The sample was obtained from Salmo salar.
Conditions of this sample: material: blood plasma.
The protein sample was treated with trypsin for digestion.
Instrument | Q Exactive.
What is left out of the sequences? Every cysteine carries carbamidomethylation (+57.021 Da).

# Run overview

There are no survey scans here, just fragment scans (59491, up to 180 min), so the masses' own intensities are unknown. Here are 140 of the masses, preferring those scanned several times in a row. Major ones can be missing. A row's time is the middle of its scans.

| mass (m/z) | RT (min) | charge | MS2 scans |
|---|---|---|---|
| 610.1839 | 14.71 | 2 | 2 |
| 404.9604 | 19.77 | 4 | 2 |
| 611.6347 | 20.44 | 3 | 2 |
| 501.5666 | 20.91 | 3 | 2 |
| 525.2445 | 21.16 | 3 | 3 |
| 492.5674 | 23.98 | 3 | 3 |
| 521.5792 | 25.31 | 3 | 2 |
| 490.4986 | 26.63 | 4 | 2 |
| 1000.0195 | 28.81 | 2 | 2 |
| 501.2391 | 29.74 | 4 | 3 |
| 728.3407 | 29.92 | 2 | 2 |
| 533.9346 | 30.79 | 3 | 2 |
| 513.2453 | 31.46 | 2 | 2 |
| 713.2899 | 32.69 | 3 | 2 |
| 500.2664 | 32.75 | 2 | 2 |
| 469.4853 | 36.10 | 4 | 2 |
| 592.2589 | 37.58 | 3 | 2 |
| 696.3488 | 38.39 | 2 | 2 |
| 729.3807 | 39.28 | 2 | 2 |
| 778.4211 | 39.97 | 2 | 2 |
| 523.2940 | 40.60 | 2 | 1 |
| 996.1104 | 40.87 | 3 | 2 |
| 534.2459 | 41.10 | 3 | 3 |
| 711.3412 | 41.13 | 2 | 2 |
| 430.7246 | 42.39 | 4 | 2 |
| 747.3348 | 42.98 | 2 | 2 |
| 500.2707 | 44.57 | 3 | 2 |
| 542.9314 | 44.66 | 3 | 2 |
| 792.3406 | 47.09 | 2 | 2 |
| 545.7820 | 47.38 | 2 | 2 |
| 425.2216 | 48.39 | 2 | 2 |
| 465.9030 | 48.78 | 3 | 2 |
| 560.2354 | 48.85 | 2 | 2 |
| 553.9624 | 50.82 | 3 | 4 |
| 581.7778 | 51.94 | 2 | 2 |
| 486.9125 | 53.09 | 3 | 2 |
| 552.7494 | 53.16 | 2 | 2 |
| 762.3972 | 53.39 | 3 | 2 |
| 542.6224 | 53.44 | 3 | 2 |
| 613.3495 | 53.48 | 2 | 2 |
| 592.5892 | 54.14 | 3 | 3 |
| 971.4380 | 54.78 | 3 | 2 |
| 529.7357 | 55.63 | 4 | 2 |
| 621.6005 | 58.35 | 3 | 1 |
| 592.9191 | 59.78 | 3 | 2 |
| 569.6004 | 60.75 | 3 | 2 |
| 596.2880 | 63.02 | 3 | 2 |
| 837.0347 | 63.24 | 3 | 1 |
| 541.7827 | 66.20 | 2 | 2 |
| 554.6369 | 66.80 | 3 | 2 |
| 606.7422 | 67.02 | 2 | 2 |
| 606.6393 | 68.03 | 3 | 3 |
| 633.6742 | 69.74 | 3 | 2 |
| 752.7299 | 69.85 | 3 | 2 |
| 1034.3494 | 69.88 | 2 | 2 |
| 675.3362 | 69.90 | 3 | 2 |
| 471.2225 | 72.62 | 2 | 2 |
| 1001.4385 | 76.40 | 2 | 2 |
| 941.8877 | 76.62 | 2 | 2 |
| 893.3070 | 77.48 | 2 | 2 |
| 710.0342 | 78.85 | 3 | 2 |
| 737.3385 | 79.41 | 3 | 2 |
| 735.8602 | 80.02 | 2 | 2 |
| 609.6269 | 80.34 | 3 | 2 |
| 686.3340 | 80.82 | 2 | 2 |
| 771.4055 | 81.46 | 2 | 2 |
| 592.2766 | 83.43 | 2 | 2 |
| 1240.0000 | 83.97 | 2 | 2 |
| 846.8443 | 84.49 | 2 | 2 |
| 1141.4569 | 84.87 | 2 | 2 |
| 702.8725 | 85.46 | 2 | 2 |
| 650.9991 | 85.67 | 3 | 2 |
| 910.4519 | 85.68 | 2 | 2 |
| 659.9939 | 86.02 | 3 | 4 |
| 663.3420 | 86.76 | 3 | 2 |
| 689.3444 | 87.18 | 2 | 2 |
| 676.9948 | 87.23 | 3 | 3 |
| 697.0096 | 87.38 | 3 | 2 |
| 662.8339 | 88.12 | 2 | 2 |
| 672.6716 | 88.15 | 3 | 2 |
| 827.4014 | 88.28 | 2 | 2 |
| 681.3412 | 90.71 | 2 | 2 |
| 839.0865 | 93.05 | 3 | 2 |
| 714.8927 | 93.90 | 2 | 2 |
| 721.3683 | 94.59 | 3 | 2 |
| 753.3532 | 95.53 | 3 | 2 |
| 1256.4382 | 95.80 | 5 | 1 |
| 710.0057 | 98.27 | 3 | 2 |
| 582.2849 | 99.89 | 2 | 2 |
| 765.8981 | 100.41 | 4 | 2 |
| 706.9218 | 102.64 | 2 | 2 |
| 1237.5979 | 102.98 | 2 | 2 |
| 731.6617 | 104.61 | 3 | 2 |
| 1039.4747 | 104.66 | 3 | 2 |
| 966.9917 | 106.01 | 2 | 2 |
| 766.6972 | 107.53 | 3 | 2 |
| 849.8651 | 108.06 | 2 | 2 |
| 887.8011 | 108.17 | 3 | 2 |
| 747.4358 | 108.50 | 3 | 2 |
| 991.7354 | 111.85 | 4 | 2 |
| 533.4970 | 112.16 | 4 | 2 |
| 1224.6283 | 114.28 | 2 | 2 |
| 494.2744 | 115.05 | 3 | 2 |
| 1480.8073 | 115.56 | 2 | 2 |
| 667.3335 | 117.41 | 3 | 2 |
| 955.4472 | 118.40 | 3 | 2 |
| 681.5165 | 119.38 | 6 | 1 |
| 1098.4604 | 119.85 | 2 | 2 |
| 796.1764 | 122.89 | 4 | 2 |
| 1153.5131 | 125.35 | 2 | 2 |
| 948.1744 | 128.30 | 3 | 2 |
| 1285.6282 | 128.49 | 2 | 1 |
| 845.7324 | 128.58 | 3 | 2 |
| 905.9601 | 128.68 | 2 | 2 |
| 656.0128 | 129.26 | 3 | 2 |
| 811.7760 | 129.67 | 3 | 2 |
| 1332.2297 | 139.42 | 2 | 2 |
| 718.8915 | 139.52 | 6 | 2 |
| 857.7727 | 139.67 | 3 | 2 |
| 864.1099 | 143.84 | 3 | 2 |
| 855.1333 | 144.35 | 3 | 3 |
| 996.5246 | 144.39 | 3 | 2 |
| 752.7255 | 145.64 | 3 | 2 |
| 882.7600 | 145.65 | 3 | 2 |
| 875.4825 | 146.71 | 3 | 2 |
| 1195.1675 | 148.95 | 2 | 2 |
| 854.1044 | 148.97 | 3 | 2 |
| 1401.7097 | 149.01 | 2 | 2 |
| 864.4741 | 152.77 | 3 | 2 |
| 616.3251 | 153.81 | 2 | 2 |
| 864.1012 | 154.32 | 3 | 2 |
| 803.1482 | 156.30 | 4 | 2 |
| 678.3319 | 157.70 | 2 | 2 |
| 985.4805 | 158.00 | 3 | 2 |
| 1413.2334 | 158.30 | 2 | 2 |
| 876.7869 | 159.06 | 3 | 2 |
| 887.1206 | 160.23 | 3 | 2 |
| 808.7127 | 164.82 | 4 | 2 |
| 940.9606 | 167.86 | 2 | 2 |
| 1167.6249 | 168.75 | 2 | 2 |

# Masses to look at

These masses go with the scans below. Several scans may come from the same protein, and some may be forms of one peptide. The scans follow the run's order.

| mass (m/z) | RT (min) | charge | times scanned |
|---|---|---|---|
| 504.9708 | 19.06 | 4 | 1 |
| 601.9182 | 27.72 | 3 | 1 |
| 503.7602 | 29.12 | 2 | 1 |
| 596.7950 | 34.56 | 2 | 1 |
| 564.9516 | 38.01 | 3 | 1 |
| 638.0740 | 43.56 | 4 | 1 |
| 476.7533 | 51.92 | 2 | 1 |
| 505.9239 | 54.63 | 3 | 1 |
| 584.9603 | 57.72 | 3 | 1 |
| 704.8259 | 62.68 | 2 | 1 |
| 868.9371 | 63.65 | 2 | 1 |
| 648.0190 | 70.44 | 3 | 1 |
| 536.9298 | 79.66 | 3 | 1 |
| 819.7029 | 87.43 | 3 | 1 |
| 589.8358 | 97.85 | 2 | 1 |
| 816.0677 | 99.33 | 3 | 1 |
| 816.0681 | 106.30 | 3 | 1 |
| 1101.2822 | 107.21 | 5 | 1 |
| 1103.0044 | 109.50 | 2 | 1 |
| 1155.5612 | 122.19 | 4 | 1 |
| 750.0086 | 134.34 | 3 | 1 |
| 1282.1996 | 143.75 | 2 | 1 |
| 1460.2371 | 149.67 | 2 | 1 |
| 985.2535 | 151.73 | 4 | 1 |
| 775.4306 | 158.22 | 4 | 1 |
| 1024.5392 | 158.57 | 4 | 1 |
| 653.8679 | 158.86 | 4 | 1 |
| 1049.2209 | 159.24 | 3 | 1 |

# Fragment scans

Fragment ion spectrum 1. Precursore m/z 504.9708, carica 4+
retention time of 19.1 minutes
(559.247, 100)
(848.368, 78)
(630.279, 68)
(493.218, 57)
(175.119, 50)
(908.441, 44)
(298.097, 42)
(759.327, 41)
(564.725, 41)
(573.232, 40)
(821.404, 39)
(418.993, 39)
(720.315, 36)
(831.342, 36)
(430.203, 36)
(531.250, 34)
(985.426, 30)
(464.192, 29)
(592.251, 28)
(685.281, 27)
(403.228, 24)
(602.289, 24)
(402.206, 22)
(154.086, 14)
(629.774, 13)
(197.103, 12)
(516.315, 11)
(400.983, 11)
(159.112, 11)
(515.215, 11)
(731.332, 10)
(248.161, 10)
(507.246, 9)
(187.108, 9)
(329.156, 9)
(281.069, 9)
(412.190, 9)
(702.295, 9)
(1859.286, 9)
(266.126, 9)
Assigned peaks: y1 (175.12) | b2-NH3 (197.10) | int. HQ (266.13) | int. CH (298.10) | b3 (329.16) | a4 (402.21) | b4-H2O (412.19) | b4 (430.20) | y3 (464.19) | y7(2+) (493.22) | a5 (531.25) | b5 (559.25) | y8(2+) (573.23) | y4 (592.25) | a6 (602.29) | y9(2+) (629.77) | b6 (630.28) | y5-H2O (702.30) | y5 (720.32) | a7 (731.33) | b7 (759.33) | y6-NH3 (831.34) | y6 (848.37) | y7 (985.43)
Call: GRDTEAELCHQQQCER, probability 99%
From: A disintegrin and metalloproteinase with thrombospondin motifs 13 (adamts13, A0A1S3NJZ7)

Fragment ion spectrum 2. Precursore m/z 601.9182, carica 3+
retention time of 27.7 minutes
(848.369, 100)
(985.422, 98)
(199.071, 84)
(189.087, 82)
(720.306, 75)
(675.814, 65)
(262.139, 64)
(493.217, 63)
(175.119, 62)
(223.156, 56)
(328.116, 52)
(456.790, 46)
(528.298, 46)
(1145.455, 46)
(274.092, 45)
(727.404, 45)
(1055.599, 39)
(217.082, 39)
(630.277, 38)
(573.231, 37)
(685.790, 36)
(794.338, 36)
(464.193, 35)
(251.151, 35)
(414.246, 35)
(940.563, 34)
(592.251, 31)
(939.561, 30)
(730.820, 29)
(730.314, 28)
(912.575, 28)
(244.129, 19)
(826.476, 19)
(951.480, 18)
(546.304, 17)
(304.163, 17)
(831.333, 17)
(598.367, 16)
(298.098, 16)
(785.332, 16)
Against scan 1, this peptide measures about 213.12 Da lighter. Shared peaks include scan 1's y1, y3, y4, y5, y6, y7, y7(2+) and y8(2+). Shifted by that mass: scan 1's b4 to 217.08 (b2 here).
Assigned peaks: y1 (175.12) | a2 (189.09) | b2-H2O (199.07) | b2 (217.08) | int. CH (298.10) | y2 (304.16) | b3-H2O (328.12) | y3 (464.19) | y7(2+) (493.22) | y8(2+) (573.23) | y4 (592.25) | y10-NH3(2+) (685.79) | y5 (720.31) | y12-H2O(2+) (785.33) | y12(2+) (794.34) | y6-NH3 (831.33) | y6 (848.37) | y7 (985.42) | y8 (1145.46)
Call: DTEAELCHQQQCER, probability 99%
From: A disintegrin and metalloproteinase with thrombospondin motifs 13 (adamts13, A0A1S3NJZ7)

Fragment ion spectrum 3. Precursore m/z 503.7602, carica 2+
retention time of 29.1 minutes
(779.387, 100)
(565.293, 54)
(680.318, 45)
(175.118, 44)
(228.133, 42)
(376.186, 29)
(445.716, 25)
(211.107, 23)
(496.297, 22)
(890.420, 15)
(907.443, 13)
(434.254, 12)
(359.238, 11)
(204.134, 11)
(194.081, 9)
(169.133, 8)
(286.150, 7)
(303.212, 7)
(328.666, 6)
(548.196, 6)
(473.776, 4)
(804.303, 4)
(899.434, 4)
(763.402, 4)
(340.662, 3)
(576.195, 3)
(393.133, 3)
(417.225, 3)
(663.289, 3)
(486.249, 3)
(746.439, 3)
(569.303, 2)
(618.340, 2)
Assigned peaks: y1 (175.12) | b2-NH3 (211.11) | b2 (228.13) | y2 (303.21) | y5(2+) (340.66) | y3-NH3 (417.23) | y3 (434.25) | y7-NH3(2+) (445.72) | y4 (565.29) | y5-NH3 (663.29) | y5 (680.32) | y6 (779.39) | y7-NH3 (890.42) | y7 (907.44)
Call: VQVDMMKR, probability 99%
From: Alpha-1-antitrypsin homolog (LOC106608112, A0A1S3SAE4)

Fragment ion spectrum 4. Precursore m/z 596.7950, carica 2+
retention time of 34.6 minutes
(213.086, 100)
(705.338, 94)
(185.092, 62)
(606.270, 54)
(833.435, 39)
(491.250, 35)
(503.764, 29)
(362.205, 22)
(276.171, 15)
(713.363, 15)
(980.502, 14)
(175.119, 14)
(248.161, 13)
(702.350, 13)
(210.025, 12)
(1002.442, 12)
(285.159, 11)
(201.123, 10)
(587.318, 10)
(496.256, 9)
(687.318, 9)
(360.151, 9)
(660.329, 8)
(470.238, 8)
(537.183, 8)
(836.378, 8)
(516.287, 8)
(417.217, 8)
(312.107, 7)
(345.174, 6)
Assigned peaks: a2 (185.09) | b2 (213.09) | y2 (248.16) | int. FK (276.17) | b5-H2O(2+) (285.16) | y3-NH3 (345.17) | b3 (360.15) | y3 (362.21) | y7(2+) (417.22) | b4-H2O (470.24) | y4 (491.25) | b5 (587.32) | y5 (606.27) | y6-H2O (687.32) | b6 (702.35) | y6 (705.34) | y7 (833.44) | y8 (980.50)
Call: (+26)-ADFKVDENTK, probability 90%
From: Alpha-1-antitrypsin homolog (LOC106608112, A0A1S3SAE4)

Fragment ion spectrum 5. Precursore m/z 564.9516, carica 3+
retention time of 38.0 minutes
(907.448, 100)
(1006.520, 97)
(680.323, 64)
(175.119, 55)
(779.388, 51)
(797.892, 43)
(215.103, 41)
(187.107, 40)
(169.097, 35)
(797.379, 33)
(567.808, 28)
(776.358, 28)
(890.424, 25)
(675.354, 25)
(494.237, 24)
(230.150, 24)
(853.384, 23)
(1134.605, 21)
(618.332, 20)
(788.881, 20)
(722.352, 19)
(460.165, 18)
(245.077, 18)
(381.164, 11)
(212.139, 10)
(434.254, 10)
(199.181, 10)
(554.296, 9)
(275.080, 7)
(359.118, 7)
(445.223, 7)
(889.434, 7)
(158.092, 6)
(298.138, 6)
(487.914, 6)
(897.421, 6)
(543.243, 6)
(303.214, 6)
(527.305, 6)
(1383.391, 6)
Against scan 3, the neutral mass is about 686.33 Da heavier. The peaks in common include scan 3's y1, y2, y3, y5, y6 and y7.
Assigned peaks: y1-NH3 (158.09) | y1 (175.12) | a2 (187.11) | int. TK-H2O (212.14) | b2 (215.10) | int. TK (230.15) | int. DE (245.08) | y2 (303.21) | int. DEN (359.12) | y3 (434.25) | y7-H2O(2+) (445.22) | int. DENT (460.17) | y9(2+) (567.81) | y10(2+) (618.33) | y11(2+) (675.35) | y5 (680.32) | y6 (779.39) | y13-NH3(2+) (788.88) | y13(2+) (797.38) | y7-H2O (889.43) | y7-NH3 (890.42) | b8-NH3 (897.42) | y7 (907.45) | y8 (1006.52) | y9 (1134.61)
Call: VDENTKVQVDMMKR, probability 99%
From: Alpha-1-antitrypsin homolog (LOC106608112, A0A1S3SAE4)

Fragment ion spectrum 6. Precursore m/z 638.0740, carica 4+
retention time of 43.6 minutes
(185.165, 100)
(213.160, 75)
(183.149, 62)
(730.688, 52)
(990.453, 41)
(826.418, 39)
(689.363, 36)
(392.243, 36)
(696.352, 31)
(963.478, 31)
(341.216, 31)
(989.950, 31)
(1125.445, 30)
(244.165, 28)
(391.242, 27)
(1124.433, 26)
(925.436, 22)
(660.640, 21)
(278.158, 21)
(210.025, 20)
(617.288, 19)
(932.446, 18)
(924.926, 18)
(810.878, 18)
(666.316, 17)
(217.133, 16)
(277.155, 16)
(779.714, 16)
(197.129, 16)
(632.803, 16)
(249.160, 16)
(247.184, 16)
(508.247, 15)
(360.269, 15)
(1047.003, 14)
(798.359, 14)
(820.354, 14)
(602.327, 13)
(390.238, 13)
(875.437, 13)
Assigned peaks: a2 (185.17) | b2 (213.16) | y2 (244.17) | y3 (341.22) | y6 (602.33) | y7 (689.36) | y12(2+) (696.35) | y14(2+) (810.88) | y8 (826.42) | y16(2+) (932.45) | y9 (963.48) | y17(2+) (989.95) | y17(2+) iso1 (990.45)
Call: VLFPIDDKNDKHYHHSFGGPPK via the M+1 peak, probability 98%
From: Alpha-2-antiplasmin isoform X1 (LOC106581172, A0ABM3DLQ9)

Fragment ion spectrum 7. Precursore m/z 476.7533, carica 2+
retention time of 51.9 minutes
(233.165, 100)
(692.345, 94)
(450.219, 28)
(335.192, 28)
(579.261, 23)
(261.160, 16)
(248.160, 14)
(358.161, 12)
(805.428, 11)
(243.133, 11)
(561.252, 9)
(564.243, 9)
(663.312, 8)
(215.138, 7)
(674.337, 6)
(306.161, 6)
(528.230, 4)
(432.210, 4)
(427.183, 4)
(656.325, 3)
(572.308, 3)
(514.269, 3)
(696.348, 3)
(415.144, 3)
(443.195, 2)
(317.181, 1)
Assigned peaks: int. LE-CO (215.14) | a2 (233.17) | int. LE (243.13) | y2 (248.16) | b2 (261.16) | y3-H2O (317.18) | y3 (335.19) | int. LED (358.16) | y4-H2O (432.21) | y4 (450.22) | y5-H2O (561.25) | y5 (579.26) | y6-H2O (674.34) | y6 (692.35) | y7 (805.43)
Call: FILEDSTK, probability 99%
From: Alpha-1-antitrypsin homolog (LOC106608112, A0A1S3SAE4)

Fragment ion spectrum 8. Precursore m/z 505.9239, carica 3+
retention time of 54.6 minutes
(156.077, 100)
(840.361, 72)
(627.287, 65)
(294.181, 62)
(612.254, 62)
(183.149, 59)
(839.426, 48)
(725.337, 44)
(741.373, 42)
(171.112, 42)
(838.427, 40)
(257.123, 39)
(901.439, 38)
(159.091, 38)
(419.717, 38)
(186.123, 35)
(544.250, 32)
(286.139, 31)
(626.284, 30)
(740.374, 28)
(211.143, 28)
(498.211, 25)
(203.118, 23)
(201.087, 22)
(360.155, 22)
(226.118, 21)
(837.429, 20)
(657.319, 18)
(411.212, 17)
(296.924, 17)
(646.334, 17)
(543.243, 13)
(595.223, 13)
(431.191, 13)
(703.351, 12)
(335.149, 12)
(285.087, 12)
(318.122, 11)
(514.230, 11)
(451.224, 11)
Assigned peaks: y1 (156.08) | imm. W (159.09) | b2 (186.12) | y2 (257.12) | int. PFD (360.16) | int. PFDA (431.19) | y8(2+) (451.22) | y6 (657.32) | y8 (901.44)
Call: GKWDKPFDATLTH, probability 80%; alternatively something else, probability 20%
From: Alpha-1-antitrypsin homolog (LOC106608112, A0A1S3SAE4), if the peptide is right

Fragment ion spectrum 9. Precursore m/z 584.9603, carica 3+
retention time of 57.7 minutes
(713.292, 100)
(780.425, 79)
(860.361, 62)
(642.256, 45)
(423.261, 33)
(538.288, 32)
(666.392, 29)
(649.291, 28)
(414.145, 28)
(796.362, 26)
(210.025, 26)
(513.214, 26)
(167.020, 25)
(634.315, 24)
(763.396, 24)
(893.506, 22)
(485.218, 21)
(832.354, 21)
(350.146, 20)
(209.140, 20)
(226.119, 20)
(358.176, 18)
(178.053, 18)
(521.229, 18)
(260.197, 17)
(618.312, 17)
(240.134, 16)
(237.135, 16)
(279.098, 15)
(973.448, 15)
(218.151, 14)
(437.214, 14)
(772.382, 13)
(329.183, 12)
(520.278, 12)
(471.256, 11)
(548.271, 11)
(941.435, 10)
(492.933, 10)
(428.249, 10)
Assigned peaks: int. HV-CO (209.14) | int. HV (237.14) | y2 (260.20) | int. DY (279.10) | b3-CH4SO (350.15) | b3 (414.15) | y3 (423.26) | int. HVEA (437.21) | int. INKD (471.26) | a4 (485.22) | y12(3+) (492.93) | b4 (513.21) | y4-H2O (520.28) | y4 (538.29) | b5 (642.26) | b6-CH4SO (649.29) | b6 (713.29) | y6-NH3 (763.40) | y6 (780.43) | b7-CH4SO (796.36) | b7 (860.36) | y7 (893.51) | b8 (973.45)
Call: M(ox)EHVEAFINKDYLK, probability 99%
From: Alpha-1-antitrypsin homolog (LOC106608112, A0A1S3SAE4)

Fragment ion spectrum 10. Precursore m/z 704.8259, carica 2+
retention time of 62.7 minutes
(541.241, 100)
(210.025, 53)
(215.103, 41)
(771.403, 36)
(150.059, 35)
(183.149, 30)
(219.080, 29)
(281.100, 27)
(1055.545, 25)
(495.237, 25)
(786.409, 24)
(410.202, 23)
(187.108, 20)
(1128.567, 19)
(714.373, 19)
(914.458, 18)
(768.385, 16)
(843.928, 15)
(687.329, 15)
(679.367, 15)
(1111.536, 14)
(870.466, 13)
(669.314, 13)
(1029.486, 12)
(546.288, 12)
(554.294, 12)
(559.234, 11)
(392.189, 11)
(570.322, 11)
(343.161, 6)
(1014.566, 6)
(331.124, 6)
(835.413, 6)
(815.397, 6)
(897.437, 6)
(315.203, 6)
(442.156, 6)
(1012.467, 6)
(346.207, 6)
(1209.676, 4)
Assigned peaks: y1 (150.06) | a2 (187.11) | b2 (215.10) | y2 (281.10) | int. QVD (343.16) | b5 (559.23) | b6-H2O (669.31) | b6 (687.33) | b7-H2O (768.39) | b7 (786.41) | b8-NH3 (897.44) | b8 (914.46) | b10-NH3 (1111.54) | b10 (1128.57)
Call: VDENTKVQVDMM, probability 98%
From: Alpha-1-antitrypsin homolog (LOC106608112, A0A1S3SAE4)

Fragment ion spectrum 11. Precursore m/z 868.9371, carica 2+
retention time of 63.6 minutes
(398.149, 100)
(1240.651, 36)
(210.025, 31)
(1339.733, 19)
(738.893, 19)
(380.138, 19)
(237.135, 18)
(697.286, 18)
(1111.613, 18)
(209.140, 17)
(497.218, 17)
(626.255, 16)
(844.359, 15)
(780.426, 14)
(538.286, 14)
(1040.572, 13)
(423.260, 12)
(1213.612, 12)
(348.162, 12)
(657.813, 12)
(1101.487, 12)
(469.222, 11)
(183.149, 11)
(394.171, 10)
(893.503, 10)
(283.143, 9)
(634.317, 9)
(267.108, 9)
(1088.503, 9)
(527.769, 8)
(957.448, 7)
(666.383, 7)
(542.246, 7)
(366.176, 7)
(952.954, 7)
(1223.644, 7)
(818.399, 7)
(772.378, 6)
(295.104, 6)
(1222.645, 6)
Compared with scan 9, the neutral mass is about 16.00 Da lighter. The peaks in common include that scan's y3, y4, y6 and y7. Moved by the same mass: that scan's b3 to 398.15, b4 to 497.22, b5 to 626.26, b6 to 697.29, b7 to 844.36.
Assigned peaks: int. HV-CO (209.14) | int. HV (237.14) | int. EH (267.11) | int. EHV (366.18) | b3-H2O (380.14) | b3 (398.15) | y3 (423.26) | a4 (469.22) | b4 (497.22) | y4 (538.29) | b5 (626.26) | b11(2+) (657.81) | y5 (666.38) | b6 (697.29) | y12(2+) (738.89) | y6 (780.43) | b7 (844.36) | y7 (893.50) | b8 (957.45) | y8 (1040.57) | y9 (1111.61) | y10-H2O (1222.65) | y10-NH3 (1223.64) | y10 (1240.65) | y11 (1339.73)
Call: MEHVEAFINKDYLK, probability 99%
From: Alpha-1-antitrypsin homolog (LOC106608112, A0A1S3SAE4)

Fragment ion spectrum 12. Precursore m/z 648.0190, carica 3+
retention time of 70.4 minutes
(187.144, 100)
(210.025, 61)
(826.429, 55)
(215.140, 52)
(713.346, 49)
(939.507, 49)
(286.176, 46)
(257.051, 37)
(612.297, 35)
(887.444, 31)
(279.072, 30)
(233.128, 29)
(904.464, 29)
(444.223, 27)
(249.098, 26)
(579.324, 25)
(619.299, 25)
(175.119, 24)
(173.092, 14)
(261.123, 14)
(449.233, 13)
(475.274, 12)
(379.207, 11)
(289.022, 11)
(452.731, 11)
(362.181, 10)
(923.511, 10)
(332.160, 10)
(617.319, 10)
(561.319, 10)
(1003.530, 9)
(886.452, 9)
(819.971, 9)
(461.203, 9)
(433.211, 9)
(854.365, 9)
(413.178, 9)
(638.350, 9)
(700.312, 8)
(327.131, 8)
Assigned peaks: y3-NH3(2+) (173.09) | int. LT-CO (187.14) | int. LT (215.14) | b2-NH3 (249.10) | b3-NH3 (362.18) | b3 (379.21) | b9-NH3(2+) (444.22) | y4 (449.23) | b9(2+) (452.73) | b5-H2O (561.32) | b5 (579.32) | y5 (612.30) | y6 (713.35) | y7 (826.43) | b9-H2O (886.45) | b9-NH3 (887.44) | b9 (904.46) | y8 (939.51) | b10 (1003.53)
Call: QHLLSPGNGVLLTYSSQK, probability 90%
From: A disintegrin and metalloproteinase with thrombospondin motifs 13 (adamts13, A0A1S3NJZ7)

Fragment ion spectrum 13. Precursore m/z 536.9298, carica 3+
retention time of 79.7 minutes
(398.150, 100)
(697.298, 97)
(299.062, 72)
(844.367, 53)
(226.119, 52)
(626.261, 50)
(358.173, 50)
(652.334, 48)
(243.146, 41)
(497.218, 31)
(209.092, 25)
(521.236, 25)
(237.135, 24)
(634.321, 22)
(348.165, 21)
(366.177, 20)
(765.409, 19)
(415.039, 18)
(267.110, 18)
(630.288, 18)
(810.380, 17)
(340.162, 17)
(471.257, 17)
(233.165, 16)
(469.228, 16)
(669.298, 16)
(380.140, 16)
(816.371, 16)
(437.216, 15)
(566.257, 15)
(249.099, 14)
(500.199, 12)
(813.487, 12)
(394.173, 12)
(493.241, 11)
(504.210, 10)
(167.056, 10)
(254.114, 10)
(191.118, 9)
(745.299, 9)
Against scan 11, the neutral mass is about 128.09 Da lighter. The peaks in common include scan 11's b3, b4, b5, b6 and b7. Shifted by that mass: scan 11's y6 to 652.33 (y5 here), y7 to 765.41 (y6 here).
Assigned peaks: int. HV (237.14) | int. NK (243.15) | int. EH-H2O (249.10) | int. EH (267.11) | int. EHV-H2O (348.17) | int. NKD (358.17) | int. EHV (366.18) | b3-H2O (380.14) | b3 (398.15) | int. HVEA (437.22) | int. INKD (471.26) | b4 (497.22) | int. NKDY (521.24) | b5 (626.26) | y5-H2O (634.32) | y5 (652.33) | a6 (669.30) | b6 (697.30) | y6 (765.41) | a7 (816.37) | b7 (844.37)
Call: MEHVEAFINKDYL, probability 99%
From: Alpha-1-antitrypsin homolog (LOC106608112, A0A1S3SAE4)

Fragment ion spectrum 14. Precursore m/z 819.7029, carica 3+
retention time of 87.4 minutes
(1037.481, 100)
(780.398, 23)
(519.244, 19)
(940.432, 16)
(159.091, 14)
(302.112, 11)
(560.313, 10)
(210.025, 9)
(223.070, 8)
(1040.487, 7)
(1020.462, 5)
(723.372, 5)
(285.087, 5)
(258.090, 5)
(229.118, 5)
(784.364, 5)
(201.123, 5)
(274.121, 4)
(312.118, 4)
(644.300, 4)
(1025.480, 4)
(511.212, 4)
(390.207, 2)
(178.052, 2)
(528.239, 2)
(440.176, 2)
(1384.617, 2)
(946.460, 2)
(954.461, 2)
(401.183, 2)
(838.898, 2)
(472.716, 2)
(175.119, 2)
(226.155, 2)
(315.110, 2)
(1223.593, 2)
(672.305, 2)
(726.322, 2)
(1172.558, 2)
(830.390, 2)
Assigned peaks: imm. W (159.09) | y1 (175.12) | int. PC (258.09) | a2 (274.12) | b2 (302.11) | int. PCG (315.11) | y3 (390.21) | b3 (401.18) | b7(2+) (472.72) | y9(2+) (519.24) | b8-NH3(2+) (528.24) | y5 (560.31) | b5 (644.30) | y6 (723.37) | y7 (780.40) | b6 (830.39) | y8 (940.43) | y9-NH3 (1020.46) | y9 (1037.48) | y11 (1223.59)
Call: WDVKDWNQCSVPCGYGIQSR via the M+2 peak, probability 98%
From: A disintegrin and metalloproteinase with thrombospondin motifs 13 (adamts13, A0A1S3NJZ7)

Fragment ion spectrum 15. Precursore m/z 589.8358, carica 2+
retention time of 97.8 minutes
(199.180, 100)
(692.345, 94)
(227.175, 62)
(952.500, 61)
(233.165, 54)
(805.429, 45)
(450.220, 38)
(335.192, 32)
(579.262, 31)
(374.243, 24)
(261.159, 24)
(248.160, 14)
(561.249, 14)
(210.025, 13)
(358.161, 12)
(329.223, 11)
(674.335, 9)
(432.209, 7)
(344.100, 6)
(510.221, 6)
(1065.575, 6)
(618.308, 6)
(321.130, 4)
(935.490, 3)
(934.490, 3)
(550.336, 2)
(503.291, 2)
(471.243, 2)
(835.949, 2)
Compared with scan 7, the neutral mass is about 226.16 Da heavier. The peaks in common include scan 7's y2, y3, y4, y5, y6 and y7.
Assigned peaks: a2 (199.18) | b2 (227.18) | int. LF-CO (233.17) | y2 (248.16) | int. LF (261.16) | y3 (335.19) | int. LED (358.16) | b3 (374.24) | y4-H2O (432.21) | y4 (450.22) | int. ILED (471.24) | y5-H2O (561.25) | y5 (579.26) | y6-H2O (674.34) | y6 (692.35) | y7 (805.43) | y8-H2O (934.49) | y8-H2O iso1 (935.49) | y8 (952.50) | y9 (1065.58)
Call: LLFILEDSTK, probability 99%
From: Alpha-1-antitrypsin homolog (LOC106608112, A0A1S3SAE4)

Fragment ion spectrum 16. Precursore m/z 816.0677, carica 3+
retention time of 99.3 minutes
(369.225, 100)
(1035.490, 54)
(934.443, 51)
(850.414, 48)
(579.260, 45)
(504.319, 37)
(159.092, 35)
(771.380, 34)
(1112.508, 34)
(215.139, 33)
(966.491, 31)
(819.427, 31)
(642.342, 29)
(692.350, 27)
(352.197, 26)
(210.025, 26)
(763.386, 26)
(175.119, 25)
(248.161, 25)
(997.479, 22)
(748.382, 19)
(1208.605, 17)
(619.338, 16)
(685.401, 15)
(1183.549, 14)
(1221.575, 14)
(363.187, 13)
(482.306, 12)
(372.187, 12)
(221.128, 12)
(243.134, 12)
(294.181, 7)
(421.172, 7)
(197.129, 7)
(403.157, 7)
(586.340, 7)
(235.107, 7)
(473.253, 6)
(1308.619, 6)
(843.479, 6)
Assigned peaks: y2 (248.16) | y3 (363.19) | int. FGDT (421.17) | y5 (579.26) | b6 (586.34) | b7 (685.40) | y6 (692.35) | y7 (763.39) | b9 (843.48) | y8 (850.41) | y9 (997.48) | y10 (1112.51) | y11 (1183.55)
Call: LKGMGVVSAFGDTADFSAISEDTK, probability 99%
From: Alpha-1-antitrypsin homolog (LOC106608112, A0A1S3SAE4)

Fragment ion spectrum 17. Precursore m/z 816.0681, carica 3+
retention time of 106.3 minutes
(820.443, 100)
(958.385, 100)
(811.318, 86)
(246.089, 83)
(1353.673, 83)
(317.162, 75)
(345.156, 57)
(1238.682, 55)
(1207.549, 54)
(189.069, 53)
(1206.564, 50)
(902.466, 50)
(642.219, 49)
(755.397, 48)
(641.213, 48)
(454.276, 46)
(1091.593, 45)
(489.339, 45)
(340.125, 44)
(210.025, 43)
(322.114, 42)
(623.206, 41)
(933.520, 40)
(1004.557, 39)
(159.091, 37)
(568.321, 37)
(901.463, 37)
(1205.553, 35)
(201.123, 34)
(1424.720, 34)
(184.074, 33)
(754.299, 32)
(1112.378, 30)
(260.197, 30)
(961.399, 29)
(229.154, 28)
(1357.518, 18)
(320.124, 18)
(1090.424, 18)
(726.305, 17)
Assigned peaks: b2 (189.07) | b3 (246.09) | y2 (260.20) | a4 (317.16) | int. FGD (320.12) | b4 (345.16) | y4 (489.34) | y7 (820.44) | y8 (933.52) | y9 (1004.56) | y10 (1091.59) | y12 (1353.67) | y13 (1424.72)
Call: GMGVVSAFGDTADFSAISEDTKLK, probability 99%
From: Alpha-1-antitrypsin homolog (LOC106608112, A0A1S3SAE4)

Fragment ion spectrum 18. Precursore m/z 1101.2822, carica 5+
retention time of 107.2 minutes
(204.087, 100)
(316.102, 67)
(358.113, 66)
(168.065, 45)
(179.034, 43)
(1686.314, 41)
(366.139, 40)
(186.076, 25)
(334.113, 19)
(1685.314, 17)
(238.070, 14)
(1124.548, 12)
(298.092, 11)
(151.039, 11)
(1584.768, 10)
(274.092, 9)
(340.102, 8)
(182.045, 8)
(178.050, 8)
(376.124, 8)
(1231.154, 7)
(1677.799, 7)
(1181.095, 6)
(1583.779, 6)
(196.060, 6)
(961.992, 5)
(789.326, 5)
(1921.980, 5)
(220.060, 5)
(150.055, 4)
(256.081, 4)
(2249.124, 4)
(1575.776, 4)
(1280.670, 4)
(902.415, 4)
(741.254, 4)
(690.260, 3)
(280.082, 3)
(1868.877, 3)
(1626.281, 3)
Assigned peaks: none
Call: no reliable match

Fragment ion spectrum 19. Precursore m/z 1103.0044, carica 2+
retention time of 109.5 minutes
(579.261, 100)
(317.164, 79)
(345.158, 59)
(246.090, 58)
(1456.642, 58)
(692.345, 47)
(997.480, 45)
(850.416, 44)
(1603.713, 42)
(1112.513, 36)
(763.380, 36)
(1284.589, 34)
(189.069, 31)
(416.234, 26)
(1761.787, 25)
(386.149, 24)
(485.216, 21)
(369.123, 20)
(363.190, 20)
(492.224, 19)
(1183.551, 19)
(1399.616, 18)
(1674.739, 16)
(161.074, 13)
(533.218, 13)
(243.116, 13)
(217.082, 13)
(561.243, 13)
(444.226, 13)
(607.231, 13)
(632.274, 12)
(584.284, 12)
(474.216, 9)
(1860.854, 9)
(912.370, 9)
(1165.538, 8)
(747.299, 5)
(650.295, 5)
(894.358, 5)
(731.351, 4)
Compared with scan 16, this peptide measures about 241.19 Da lighter. Shared peaks include scan 16's y3, y5, y6, y7, y8, y9, y10 and y11. Moved by the same mass: scan 16's b6 to 345.16 (b4 here).
Assigned peaks: a2 (161.07) | b2 (189.07) | int. DT (217.08) | b3 (246.09) | a4 (317.16) | b4 (345.16) | y3 (363.19) | a5 (416.23) | b5 (444.23) | y4-H2O (474.22) | y4 (492.22) | y5-H2O (561.24) | y5 (579.26) | b7-H2O (584.28) | y6 (692.35) | b8-H2O (731.35) | y7 (763.38) | y8 (850.42) | y9 (997.48) | y10 (1112.51) | y11-H2O (1165.54) | y11 (1183.55) | y12 (1284.59) | y13 (1399.62) | y14 (1456.64) | y15 (1603.71) | y16 (1674.74) | y17 (1761.79) | y18 (1860.85)
Call: GMGVVSAFGDTADFSAISEDTK, probability 99%
From: Alpha-1-antitrypsin homolog (LOC106608112, A0A1S3SAE4)

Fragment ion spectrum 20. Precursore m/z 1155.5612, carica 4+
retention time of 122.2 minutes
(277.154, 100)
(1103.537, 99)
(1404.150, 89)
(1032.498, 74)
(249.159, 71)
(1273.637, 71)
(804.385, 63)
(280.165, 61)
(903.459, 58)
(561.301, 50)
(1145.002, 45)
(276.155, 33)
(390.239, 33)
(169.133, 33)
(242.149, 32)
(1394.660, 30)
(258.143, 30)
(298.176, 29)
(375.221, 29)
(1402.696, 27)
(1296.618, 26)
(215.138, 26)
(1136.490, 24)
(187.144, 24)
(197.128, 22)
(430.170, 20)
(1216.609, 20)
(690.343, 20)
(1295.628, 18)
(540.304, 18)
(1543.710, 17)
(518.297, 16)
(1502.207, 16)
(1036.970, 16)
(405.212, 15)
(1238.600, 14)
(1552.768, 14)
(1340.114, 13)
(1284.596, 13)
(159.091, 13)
Assigned peaks: imm. W (159.09) | int. PV-CO (169.13) | int. TL-CO (187.14) | int. PV (197.13) | int. TL (215.14) | int. LQ (242.15) | a2 (249.16) | y2-H2O (258.14) | y2 (276.16) | b2 (277.15) | int. PVT-H2O (280.17) | int. PVT (298.18) | y3 (375.22) | b3 (390.24) | int. YLQ (405.21) | int. NEW (430.17) | b4 (518.30) | int. PVTLE (540.30) | y4 (561.30) | y5 (690.34) | y6 (804.39) | y7 (903.46) | y8 (1032.50) | y9 (1103.54) | y10 (1216.61) | b21(2+) (1238.60) | y11 (1273.64) | y12 (1402.70) | b24(2+) (1404.15) | b26(2+) (1502.21) | b27-H2O(2+) (1543.71)
Call: LYLQPGFEPKPEFVHQSQ(deam)DAYDSEPVTLEGLAEVNEWVEK, probability 30%; alternatively LYLQPGFEPKPEFVHQ(deam)SQDAYDSEPVTLEGLAEVNEWVEK, probability 30%; alternatively LYLQPGFEPKPEFVHQSQDAYDSEPVTLEGLAEVNEWVEK via the M+1 peak, probability 15%; alternatively something else, probability 25%
From: a variant or close relative of Alpha-2-antiplasmin isoform X1 (LOC106581172, A0ABM3DLQ9), if the peptide is right

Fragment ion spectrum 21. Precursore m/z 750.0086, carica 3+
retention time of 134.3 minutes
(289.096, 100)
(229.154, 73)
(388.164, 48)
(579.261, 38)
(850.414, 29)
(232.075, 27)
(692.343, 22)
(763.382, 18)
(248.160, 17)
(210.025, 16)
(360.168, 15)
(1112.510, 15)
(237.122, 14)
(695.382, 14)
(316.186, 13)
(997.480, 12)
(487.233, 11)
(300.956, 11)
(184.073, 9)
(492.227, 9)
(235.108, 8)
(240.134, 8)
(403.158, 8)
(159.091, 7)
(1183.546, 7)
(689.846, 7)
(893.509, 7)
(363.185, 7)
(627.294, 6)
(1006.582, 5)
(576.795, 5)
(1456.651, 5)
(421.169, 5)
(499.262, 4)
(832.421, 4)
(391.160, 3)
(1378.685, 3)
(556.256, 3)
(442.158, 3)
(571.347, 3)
Against scan 19, the neutral mass is about 43.01 Da heavier. Shared peaks include that scan's y5, y6, y7, y8, y9, y10, y11 and y14. Moved by the same mass: that scan's b2 to 232.08, b3 to 289.10, b4 to 388.16, b5 to 487.23.
Assigned peaks: b2 (232.08) | int. FS (235.11) | y2 (248.16) | b3 (289.10) | a4 (360.17) | y3 (363.19) | b4 (388.16) | int. AFGD (391.16) | int. FGDT (421.17) | b5 (487.23) | y4 (492.23) | b6-H2O (556.26) | y5 (579.26) | b7-H2O (627.29) | y6 (692.34) | y7 (763.38) | y8 (850.41) | y9 (997.48) | y10 (1112.51) | y11 (1183.55) | y14 (1456.65)
Call: (carb)-GMGVVSAFGDTADFSAISEDTK, probability 90%
From: Alpha-1-antitrypsin homolog (LOC106608112, A0A1S3SAE4)

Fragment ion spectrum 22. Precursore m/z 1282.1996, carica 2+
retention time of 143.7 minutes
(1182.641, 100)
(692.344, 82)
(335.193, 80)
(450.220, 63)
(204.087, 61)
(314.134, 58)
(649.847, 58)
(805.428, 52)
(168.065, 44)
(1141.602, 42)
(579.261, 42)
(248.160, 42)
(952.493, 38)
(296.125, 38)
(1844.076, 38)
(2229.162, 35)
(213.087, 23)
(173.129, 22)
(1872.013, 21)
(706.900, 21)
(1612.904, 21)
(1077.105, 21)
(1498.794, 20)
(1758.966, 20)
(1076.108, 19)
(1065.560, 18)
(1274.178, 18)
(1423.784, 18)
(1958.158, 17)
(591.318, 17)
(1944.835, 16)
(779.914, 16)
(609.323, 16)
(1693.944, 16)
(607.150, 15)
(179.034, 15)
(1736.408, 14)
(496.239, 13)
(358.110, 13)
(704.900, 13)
Relative to scan 15, the neutral mass is about 1384.73 Da heavier. Recurring here: that scan's y2, y3, y4, y5, y6, y7 and y8. Shifted by that mass: scan 15's b3 to 1758.97 (b15 here).
Assigned peaks: a2 (173.13) | int. PD (213.09) | y2 (248.16) | int. PDT-H2O (296.13) | int. PDT (314.13) | y3 (335.19) | y4 (450.22) | b5-H2O (496.24) | y5 (579.26) | b6-H2O (609.32) | y6 (692.34) | y7 (805.43) | y8 (952.49) | y18(2+) (1076.11) | b10 (1141.60) | b13 (1498.79) | b15 (1758.97) | b16 (1872.01) | b19 (2229.16)
Call: SLPDTIMLNRPFLLFILEDSTK, probability 90%
From: Alpha-1-antitrypsin homolog (LOC106608112, A0A1S3SAE4)

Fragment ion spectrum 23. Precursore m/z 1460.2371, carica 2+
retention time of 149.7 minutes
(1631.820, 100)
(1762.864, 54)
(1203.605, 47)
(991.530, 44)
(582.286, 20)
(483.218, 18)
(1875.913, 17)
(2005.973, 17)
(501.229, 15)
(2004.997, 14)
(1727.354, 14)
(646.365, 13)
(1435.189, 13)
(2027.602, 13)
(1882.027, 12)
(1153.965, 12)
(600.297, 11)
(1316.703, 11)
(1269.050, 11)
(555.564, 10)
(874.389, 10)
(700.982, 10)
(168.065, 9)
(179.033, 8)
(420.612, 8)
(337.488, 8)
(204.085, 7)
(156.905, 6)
Assigned peaks: b6-H2O (483.22) | b6 (501.23) | b7-H2O (582.29) | b7 (600.30) | y5 (646.37) | y8 (991.53) | y10 (1203.61) | y11 (1316.70) | y14 (1631.82) | y15 (1762.86) | y17 (2005.00)
Call: GTEAAAVTTIEIMPMSLPDTIMLNRPF, probability 90%
From: Alpha-1-antitrypsin homolog (LOC106608112, A0A1S3SAE4)

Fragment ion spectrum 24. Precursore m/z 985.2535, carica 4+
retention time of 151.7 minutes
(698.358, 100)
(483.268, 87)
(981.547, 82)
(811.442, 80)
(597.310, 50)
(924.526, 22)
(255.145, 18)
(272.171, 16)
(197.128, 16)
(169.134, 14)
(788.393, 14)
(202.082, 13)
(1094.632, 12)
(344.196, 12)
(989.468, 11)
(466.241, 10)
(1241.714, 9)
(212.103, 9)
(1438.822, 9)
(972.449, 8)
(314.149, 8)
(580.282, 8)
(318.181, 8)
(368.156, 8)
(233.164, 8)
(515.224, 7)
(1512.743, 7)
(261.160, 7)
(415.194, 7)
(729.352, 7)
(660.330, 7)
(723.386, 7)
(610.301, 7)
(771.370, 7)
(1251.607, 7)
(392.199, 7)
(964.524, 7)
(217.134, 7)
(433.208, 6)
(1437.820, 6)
Assigned peaks: int. PV-CO (169.13) | int. PV (197.13) | b2 (202.08) | int. NP (212.10) | int. FL-CO (233.16) | y2-NH3 (255.15) | int. FL (261.16) | y2 (272.17) | int. FLG (318.18) | int. PVF (344.20) | b4-H2O (368.16) | int. PFF (392.20) | int. PSFT (433.21) | y4-NH3 (466.24) | y4 (483.27) | b5-H2O (515.22) | y5-NH3 (580.28) | y5 (597.31) | int. PFFFA (610.30) | y6 (698.36) | int. PFFFAL (723.39) | b7-H2O (729.35) | y7 (811.44) | y8 (924.53) | y9-NH3 (964.52) | b9-NH3 (972.45) | y9 (981.55) | b9 (989.47) | y10 (1094.63) | y13 (1437.82) | y13 iso1 (1438.82)
Call: SNPSFTLNQPFFFALMDDKTQAPVFLGIITNPNPR, probability 90%
From: Alpha-2-antiplasmin isoform X1 (LOC106581172, A0ABM3DLQ9)

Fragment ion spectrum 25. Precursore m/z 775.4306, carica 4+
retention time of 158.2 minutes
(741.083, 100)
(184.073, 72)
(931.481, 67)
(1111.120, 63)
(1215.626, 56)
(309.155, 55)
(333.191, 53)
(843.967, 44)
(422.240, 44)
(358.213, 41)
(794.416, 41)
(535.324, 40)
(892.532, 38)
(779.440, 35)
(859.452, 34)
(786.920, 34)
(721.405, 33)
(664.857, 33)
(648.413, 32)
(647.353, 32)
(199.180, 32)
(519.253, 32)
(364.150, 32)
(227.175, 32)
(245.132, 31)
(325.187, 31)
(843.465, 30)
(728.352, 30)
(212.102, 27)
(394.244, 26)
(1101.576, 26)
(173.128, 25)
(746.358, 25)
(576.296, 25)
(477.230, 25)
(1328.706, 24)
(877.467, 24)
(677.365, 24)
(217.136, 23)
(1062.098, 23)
Assigned peaks: a2 (173.13) | int. LL-CO (199.18) | int. PN (212.10) | int. LM-CO (217.14) | int. LL (227.18) | int. LM (245.13) | int. PPN (309.16) | int. PNL (325.19) | y2 (333.19) | int. LLM (358.21) | int. TDF (364.15) | int. LPPN (422.24) | int. TDFL (477.23) | y4 (519.25) | int. PPNLL (535.32) | b5 (576.30) | y5 (647.35) | y11(2+) (664.86) | y12(2+) (721.41) | b7-H2O (746.36) | y13(2+) (786.92) | y6 (794.42) | y14(2+) (843.47) | y14(2+) iso1 (843.97) | b8-H2O (859.45) | b8 (877.47) | y7 (931.48) | y18(2+) (1062.10) | y9 (1101.58) | y10 (1215.63) | y11 (1328.71)
Call: VTDFLTSLPPNLLLMLINAVHFKGEWK via the M+2 peak, probability 90%; alternatively VTDFLTSLPPN(deam)LLLMLINAVHFKGEWK via the M+1 peak, probability 5%
The 1 Da shift has two readings: isotope or deamidation.
From: Alpha-2-antiplasmin isoform X1 (LOC106581172, A0ABM3DLQ9)

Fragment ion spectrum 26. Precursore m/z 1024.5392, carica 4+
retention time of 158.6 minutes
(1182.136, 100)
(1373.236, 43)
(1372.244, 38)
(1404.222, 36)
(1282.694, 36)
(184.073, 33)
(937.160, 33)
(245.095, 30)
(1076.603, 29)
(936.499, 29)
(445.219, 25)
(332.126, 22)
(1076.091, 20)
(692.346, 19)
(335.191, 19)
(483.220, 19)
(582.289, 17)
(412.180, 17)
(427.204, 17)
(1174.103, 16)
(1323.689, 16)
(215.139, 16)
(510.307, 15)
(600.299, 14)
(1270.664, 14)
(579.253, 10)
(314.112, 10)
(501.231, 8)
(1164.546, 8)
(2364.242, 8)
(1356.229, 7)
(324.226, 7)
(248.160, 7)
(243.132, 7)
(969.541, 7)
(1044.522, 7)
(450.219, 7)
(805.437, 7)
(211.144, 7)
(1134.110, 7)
Against scan 22, the neutral mass is about 1531.74 Da heavier. The peaks in common include scan 22's y2, y3, y4, y6, y7 and y18(2+).
Assigned peaks: int. LP (211.14) | int. TI (215.14) | int. IE (243.13) | int. PM(ox) (245.10) | y2 (248.16) | int. PM(ox)S (332.13) | y3 (335.19) | b5-H2O (412.18) | y4 (450.22) | b6-H2O (483.22) | b6 (501.23) | b7-H2O (582.29) | b7 (600.30) | y6 (692.35) | y7 (805.44) | y24(3+) (936.50) | b11 (1044.52) | y18(2+) (1076.09) | y20(2+) (1182.14) | y24-CH4SO(2+) (1372.24) | y24(2+) (1404.22)
Call: GTEAAAVTTIEIMPM(ox)SLPDTIMLNRPFLLFILEDSTK, probability 80%; alternatively GTEAAAVTTIEIM(ox)PMSLPDTIMLNRPFLLFILEDSTK, probability 5%
Too few site-determining ions to place the modification firmly.
From: Alpha-1-antitrypsin homolog (LOC106608112, A0A1S3SAE4)

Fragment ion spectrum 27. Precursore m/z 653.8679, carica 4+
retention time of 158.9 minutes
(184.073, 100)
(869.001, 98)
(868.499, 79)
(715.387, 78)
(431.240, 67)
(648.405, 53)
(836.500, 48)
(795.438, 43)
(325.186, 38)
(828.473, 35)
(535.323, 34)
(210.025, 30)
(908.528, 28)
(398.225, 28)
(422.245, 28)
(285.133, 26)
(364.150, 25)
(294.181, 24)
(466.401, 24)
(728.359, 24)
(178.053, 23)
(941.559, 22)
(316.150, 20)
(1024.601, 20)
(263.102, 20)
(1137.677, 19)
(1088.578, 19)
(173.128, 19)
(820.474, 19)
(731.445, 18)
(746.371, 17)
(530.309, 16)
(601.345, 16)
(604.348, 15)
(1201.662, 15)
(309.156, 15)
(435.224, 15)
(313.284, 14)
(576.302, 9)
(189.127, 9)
Assigned peaks: a2 (173.13) | y2 (294.18) | int. PPN (309.16) | b3 (316.15) | int. PNL (325.19) | int. TDF (364.15) | y3 (431.24) | y4 (530.31) | int. PPNLL (535.32) | b5 (576.30) | y5 (601.35) | int. PPNLLL (648.41) | y6 (715.39) | b7-H2O (746.37) | y7 (828.47) | y15-CH4SO(2+) (836.50) | y15(2+) (868.50) | y15(2+) iso1 (869.00) | y8 (941.56) | y10-CH4SO (1137.68)
Call: VTDFLTSLPPNLLLM(ox)LINAVHFK, probability 99%
From: Alpha-2-antiplasmin isoform X1 (LOC106581172, A0ABM3DLQ9)

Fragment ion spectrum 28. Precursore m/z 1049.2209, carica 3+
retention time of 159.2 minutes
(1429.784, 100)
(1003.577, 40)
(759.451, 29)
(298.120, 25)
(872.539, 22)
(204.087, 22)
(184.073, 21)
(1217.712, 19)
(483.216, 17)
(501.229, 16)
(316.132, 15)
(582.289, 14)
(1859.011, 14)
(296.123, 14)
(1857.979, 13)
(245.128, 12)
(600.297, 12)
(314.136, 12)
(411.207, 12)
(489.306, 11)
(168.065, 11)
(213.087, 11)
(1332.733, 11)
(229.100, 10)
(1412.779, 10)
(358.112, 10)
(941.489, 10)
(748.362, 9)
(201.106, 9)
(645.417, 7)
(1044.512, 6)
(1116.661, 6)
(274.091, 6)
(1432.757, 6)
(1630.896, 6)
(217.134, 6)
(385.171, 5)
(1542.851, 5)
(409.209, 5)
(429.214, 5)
Relative to scan 23, this peptide measures about 226.18 Da heavier. Shared peaks include scan 23's b6 and b7. Moved by the same mass: that scan's y5 to 872.54 (y7 here), y8 to 1217.71 (y10 here), y10 to 1429.78 (y12 here), y11 to 1542.85 (y13 here), y14 to 1857.98 (y16 here).
Assigned peaks: int. MP-CO (201.11) | int. PD (213.09) | int. PF-CO (217.13) | int. MP (229.10) | int. PF (245.13) | int. PDT-H2O (296.12) | int. PMS-H2O (298.12) | int. PDT (314.14) | int. PMS (316.13) | int. PMSL (429.21) | b6-H2O (483.22) | y4 (489.31) | b6 (501.23) | b7-H2O (582.29) | b7 (600.30) | y5 (645.42) | y6 (759.45) | y7 (872.54) | y8 (1003.58) | b11 (1044.51) | y9 (1116.66) | y10 (1217.71) | y11 (1332.73) | y12-NH3 (1412.78) | y12 (1429.78) | y13 (1542.85) | y16 (1857.98)
Call: GTEAAAVTTIEIMPMSLPDTIMLNRPFLL, probability 99%
From: Alpha-1-antitrypsin homolog (LOC106608112, A0A1S3SAE4)

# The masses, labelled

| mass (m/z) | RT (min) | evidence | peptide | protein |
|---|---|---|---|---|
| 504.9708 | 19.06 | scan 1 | GRDTEAELCHQQQCER | adamts13 |
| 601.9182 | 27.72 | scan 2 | DTEAELCHQQQCER | adamts13 |
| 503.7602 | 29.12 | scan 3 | VQVDMMKR | Alpha-1-antitrypsin homolog (A0A1S3SAE4) |
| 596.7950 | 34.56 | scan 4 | (+26)-ADFKVDENTK | Alpha-1-antitrypsin homolog (A0A1S3SAE4) |
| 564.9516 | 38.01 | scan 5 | VDENTKVQVDMMKR | Alpha-1-antitrypsin homolog (A0A1S3SAE4) |
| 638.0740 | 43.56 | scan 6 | VLFPIDDKNDKHYHHSFGGPPK via the M+1 peak | Alpha-2-antiplasmin isoform X1 (A0ABM3DLQ9) |
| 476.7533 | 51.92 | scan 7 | FILEDSTK | Alpha-1-antitrypsin homolog (A0A1S3SAE4) |
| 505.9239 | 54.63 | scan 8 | GKWDKPFDATLTH (uncertain) | Alpha-1-antitrypsin homolog (A0A1S3SAE4), if the peptide is right |
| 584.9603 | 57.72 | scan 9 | M(ox)EHVEAFINKDYLK | Alpha-1-antitrypsin homolog (A0A1S3SAE4) |
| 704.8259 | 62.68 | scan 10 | VDENTKVQVDMM | Alpha-1-antitrypsin homolog (A0A1S3SAE4) |
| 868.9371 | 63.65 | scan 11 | MEHVEAFINKDYLK | Alpha-1-antitrypsin homolog (A0A1S3SAE4) |
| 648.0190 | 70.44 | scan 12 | QHLLSPGNGVLLTYSSQK | adamts13 |
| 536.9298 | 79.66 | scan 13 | MEHVEAFINKDYL | Alpha-1-antitrypsin homolog (A0A1S3SAE4) |
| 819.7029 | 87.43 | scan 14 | WDVKDWNQCSVPCGYGIQSR via the M+2 peak | adamts13 |
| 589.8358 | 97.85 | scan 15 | LLFILEDSTK | Alpha-1-antitrypsin homolog (A0A1S3SAE4) |
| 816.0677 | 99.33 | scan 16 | LKGMGVVSAFGDTADFSAISEDTK | Alpha-1-antitrypsin homolog (A0A1S3SAE4) |
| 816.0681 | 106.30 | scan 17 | GMGVVSAFGDTADFSAISEDTKLK | Alpha-1-antitrypsin homolog (A0A1S3SAE4) |
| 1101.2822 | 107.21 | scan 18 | not assigned | - |
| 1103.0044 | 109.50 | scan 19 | GMGVVSAFGDTADFSAISEDTK | Alpha-1-antitrypsin homolog (A0A1S3SAE4) |
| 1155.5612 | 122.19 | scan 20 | LYLQPGFEPKPEFVHQSQ(deam)DAYDSEPVTLEGLAEVNEWVEK (only a guess) | a variant or close relative of Alpha-2-antiplasmin isoform X1 (A0ABM3DLQ9), if the peptide is right |
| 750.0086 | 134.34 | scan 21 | (carb)-GMGVVSAFGDTADFSAISEDTK | Alpha-1-antitrypsin homolog (A0A1S3SAE4) |
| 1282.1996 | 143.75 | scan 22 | SLPDTIMLNRPFLLFILEDSTK | Alpha-1-antitrypsin homolog (A0A1S3SAE4) |
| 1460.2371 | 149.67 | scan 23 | GTEAAAVTTIEIMPMSLPDTIMLNRPF | Alpha-1-antitrypsin homolog (A0A1S3SAE4) |
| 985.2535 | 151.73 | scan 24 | SNPSFTLNQPFFFALMDDKTQAPVFLGIITNPNPR | Alpha-2-antiplasmin isoform X1 (A0ABM3DLQ9) |
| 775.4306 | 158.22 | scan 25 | VTDFLTSLPPNLLLMLINAVHFKGEWK via the M+2 peak | Alpha-2-antiplasmin isoform X1 (A0ABM3DLQ9) |
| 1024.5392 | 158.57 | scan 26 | GTEAAAVTTIEIMPM(ox)SLPDTIMLNRPFLLFILEDSTK (site uncertain) | Alpha-1-antitrypsin homolog (A0A1S3SAE4) |
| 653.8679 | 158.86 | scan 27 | VTDFLTSLPPNLLLM(ox)LINAVHFK | Alpha-2-antiplasmin isoform X1 (A0ABM3DLQ9) |
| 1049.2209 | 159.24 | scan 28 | GTEAAAVTTIEIMPMSLPDTIMLNRPFLL | Alpha-1-antitrypsin homolog (A0A1S3SAE4) |

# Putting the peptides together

- Scans 1, 2, 12 and 14: 4 peptides of A disintegrin and metalloproteinase with thrombospondin motifs 13 (adamts13, A0A1S3NJZ7). These scans cover residues 552-567, 1206-1225 and 1418-1435 of its 1555 residues.
- Scans 3, 4, 5, 7, 9, 10, 11, 13, 15, 16, 17, 19, 21, 22, 23, 26 and 28: 15 peptides of Alpha-1-antitrypsin homolog (LOC106608112, A0A1S3SAE4). These scans cover residues 238-255, 292-305, 335-360 and 376-412 of its 426 residues. Scan 8 may belong here too.
- Scans 6, 24, 25 and 27: 4 peptides of Alpha-2-antiplasmin isoform X1 (LOC106581172, A0ABM3DLQ9). These scans cover residues 238-264, 426-460 and 476-497 of its 497 residues. Scan 20 may belong here too.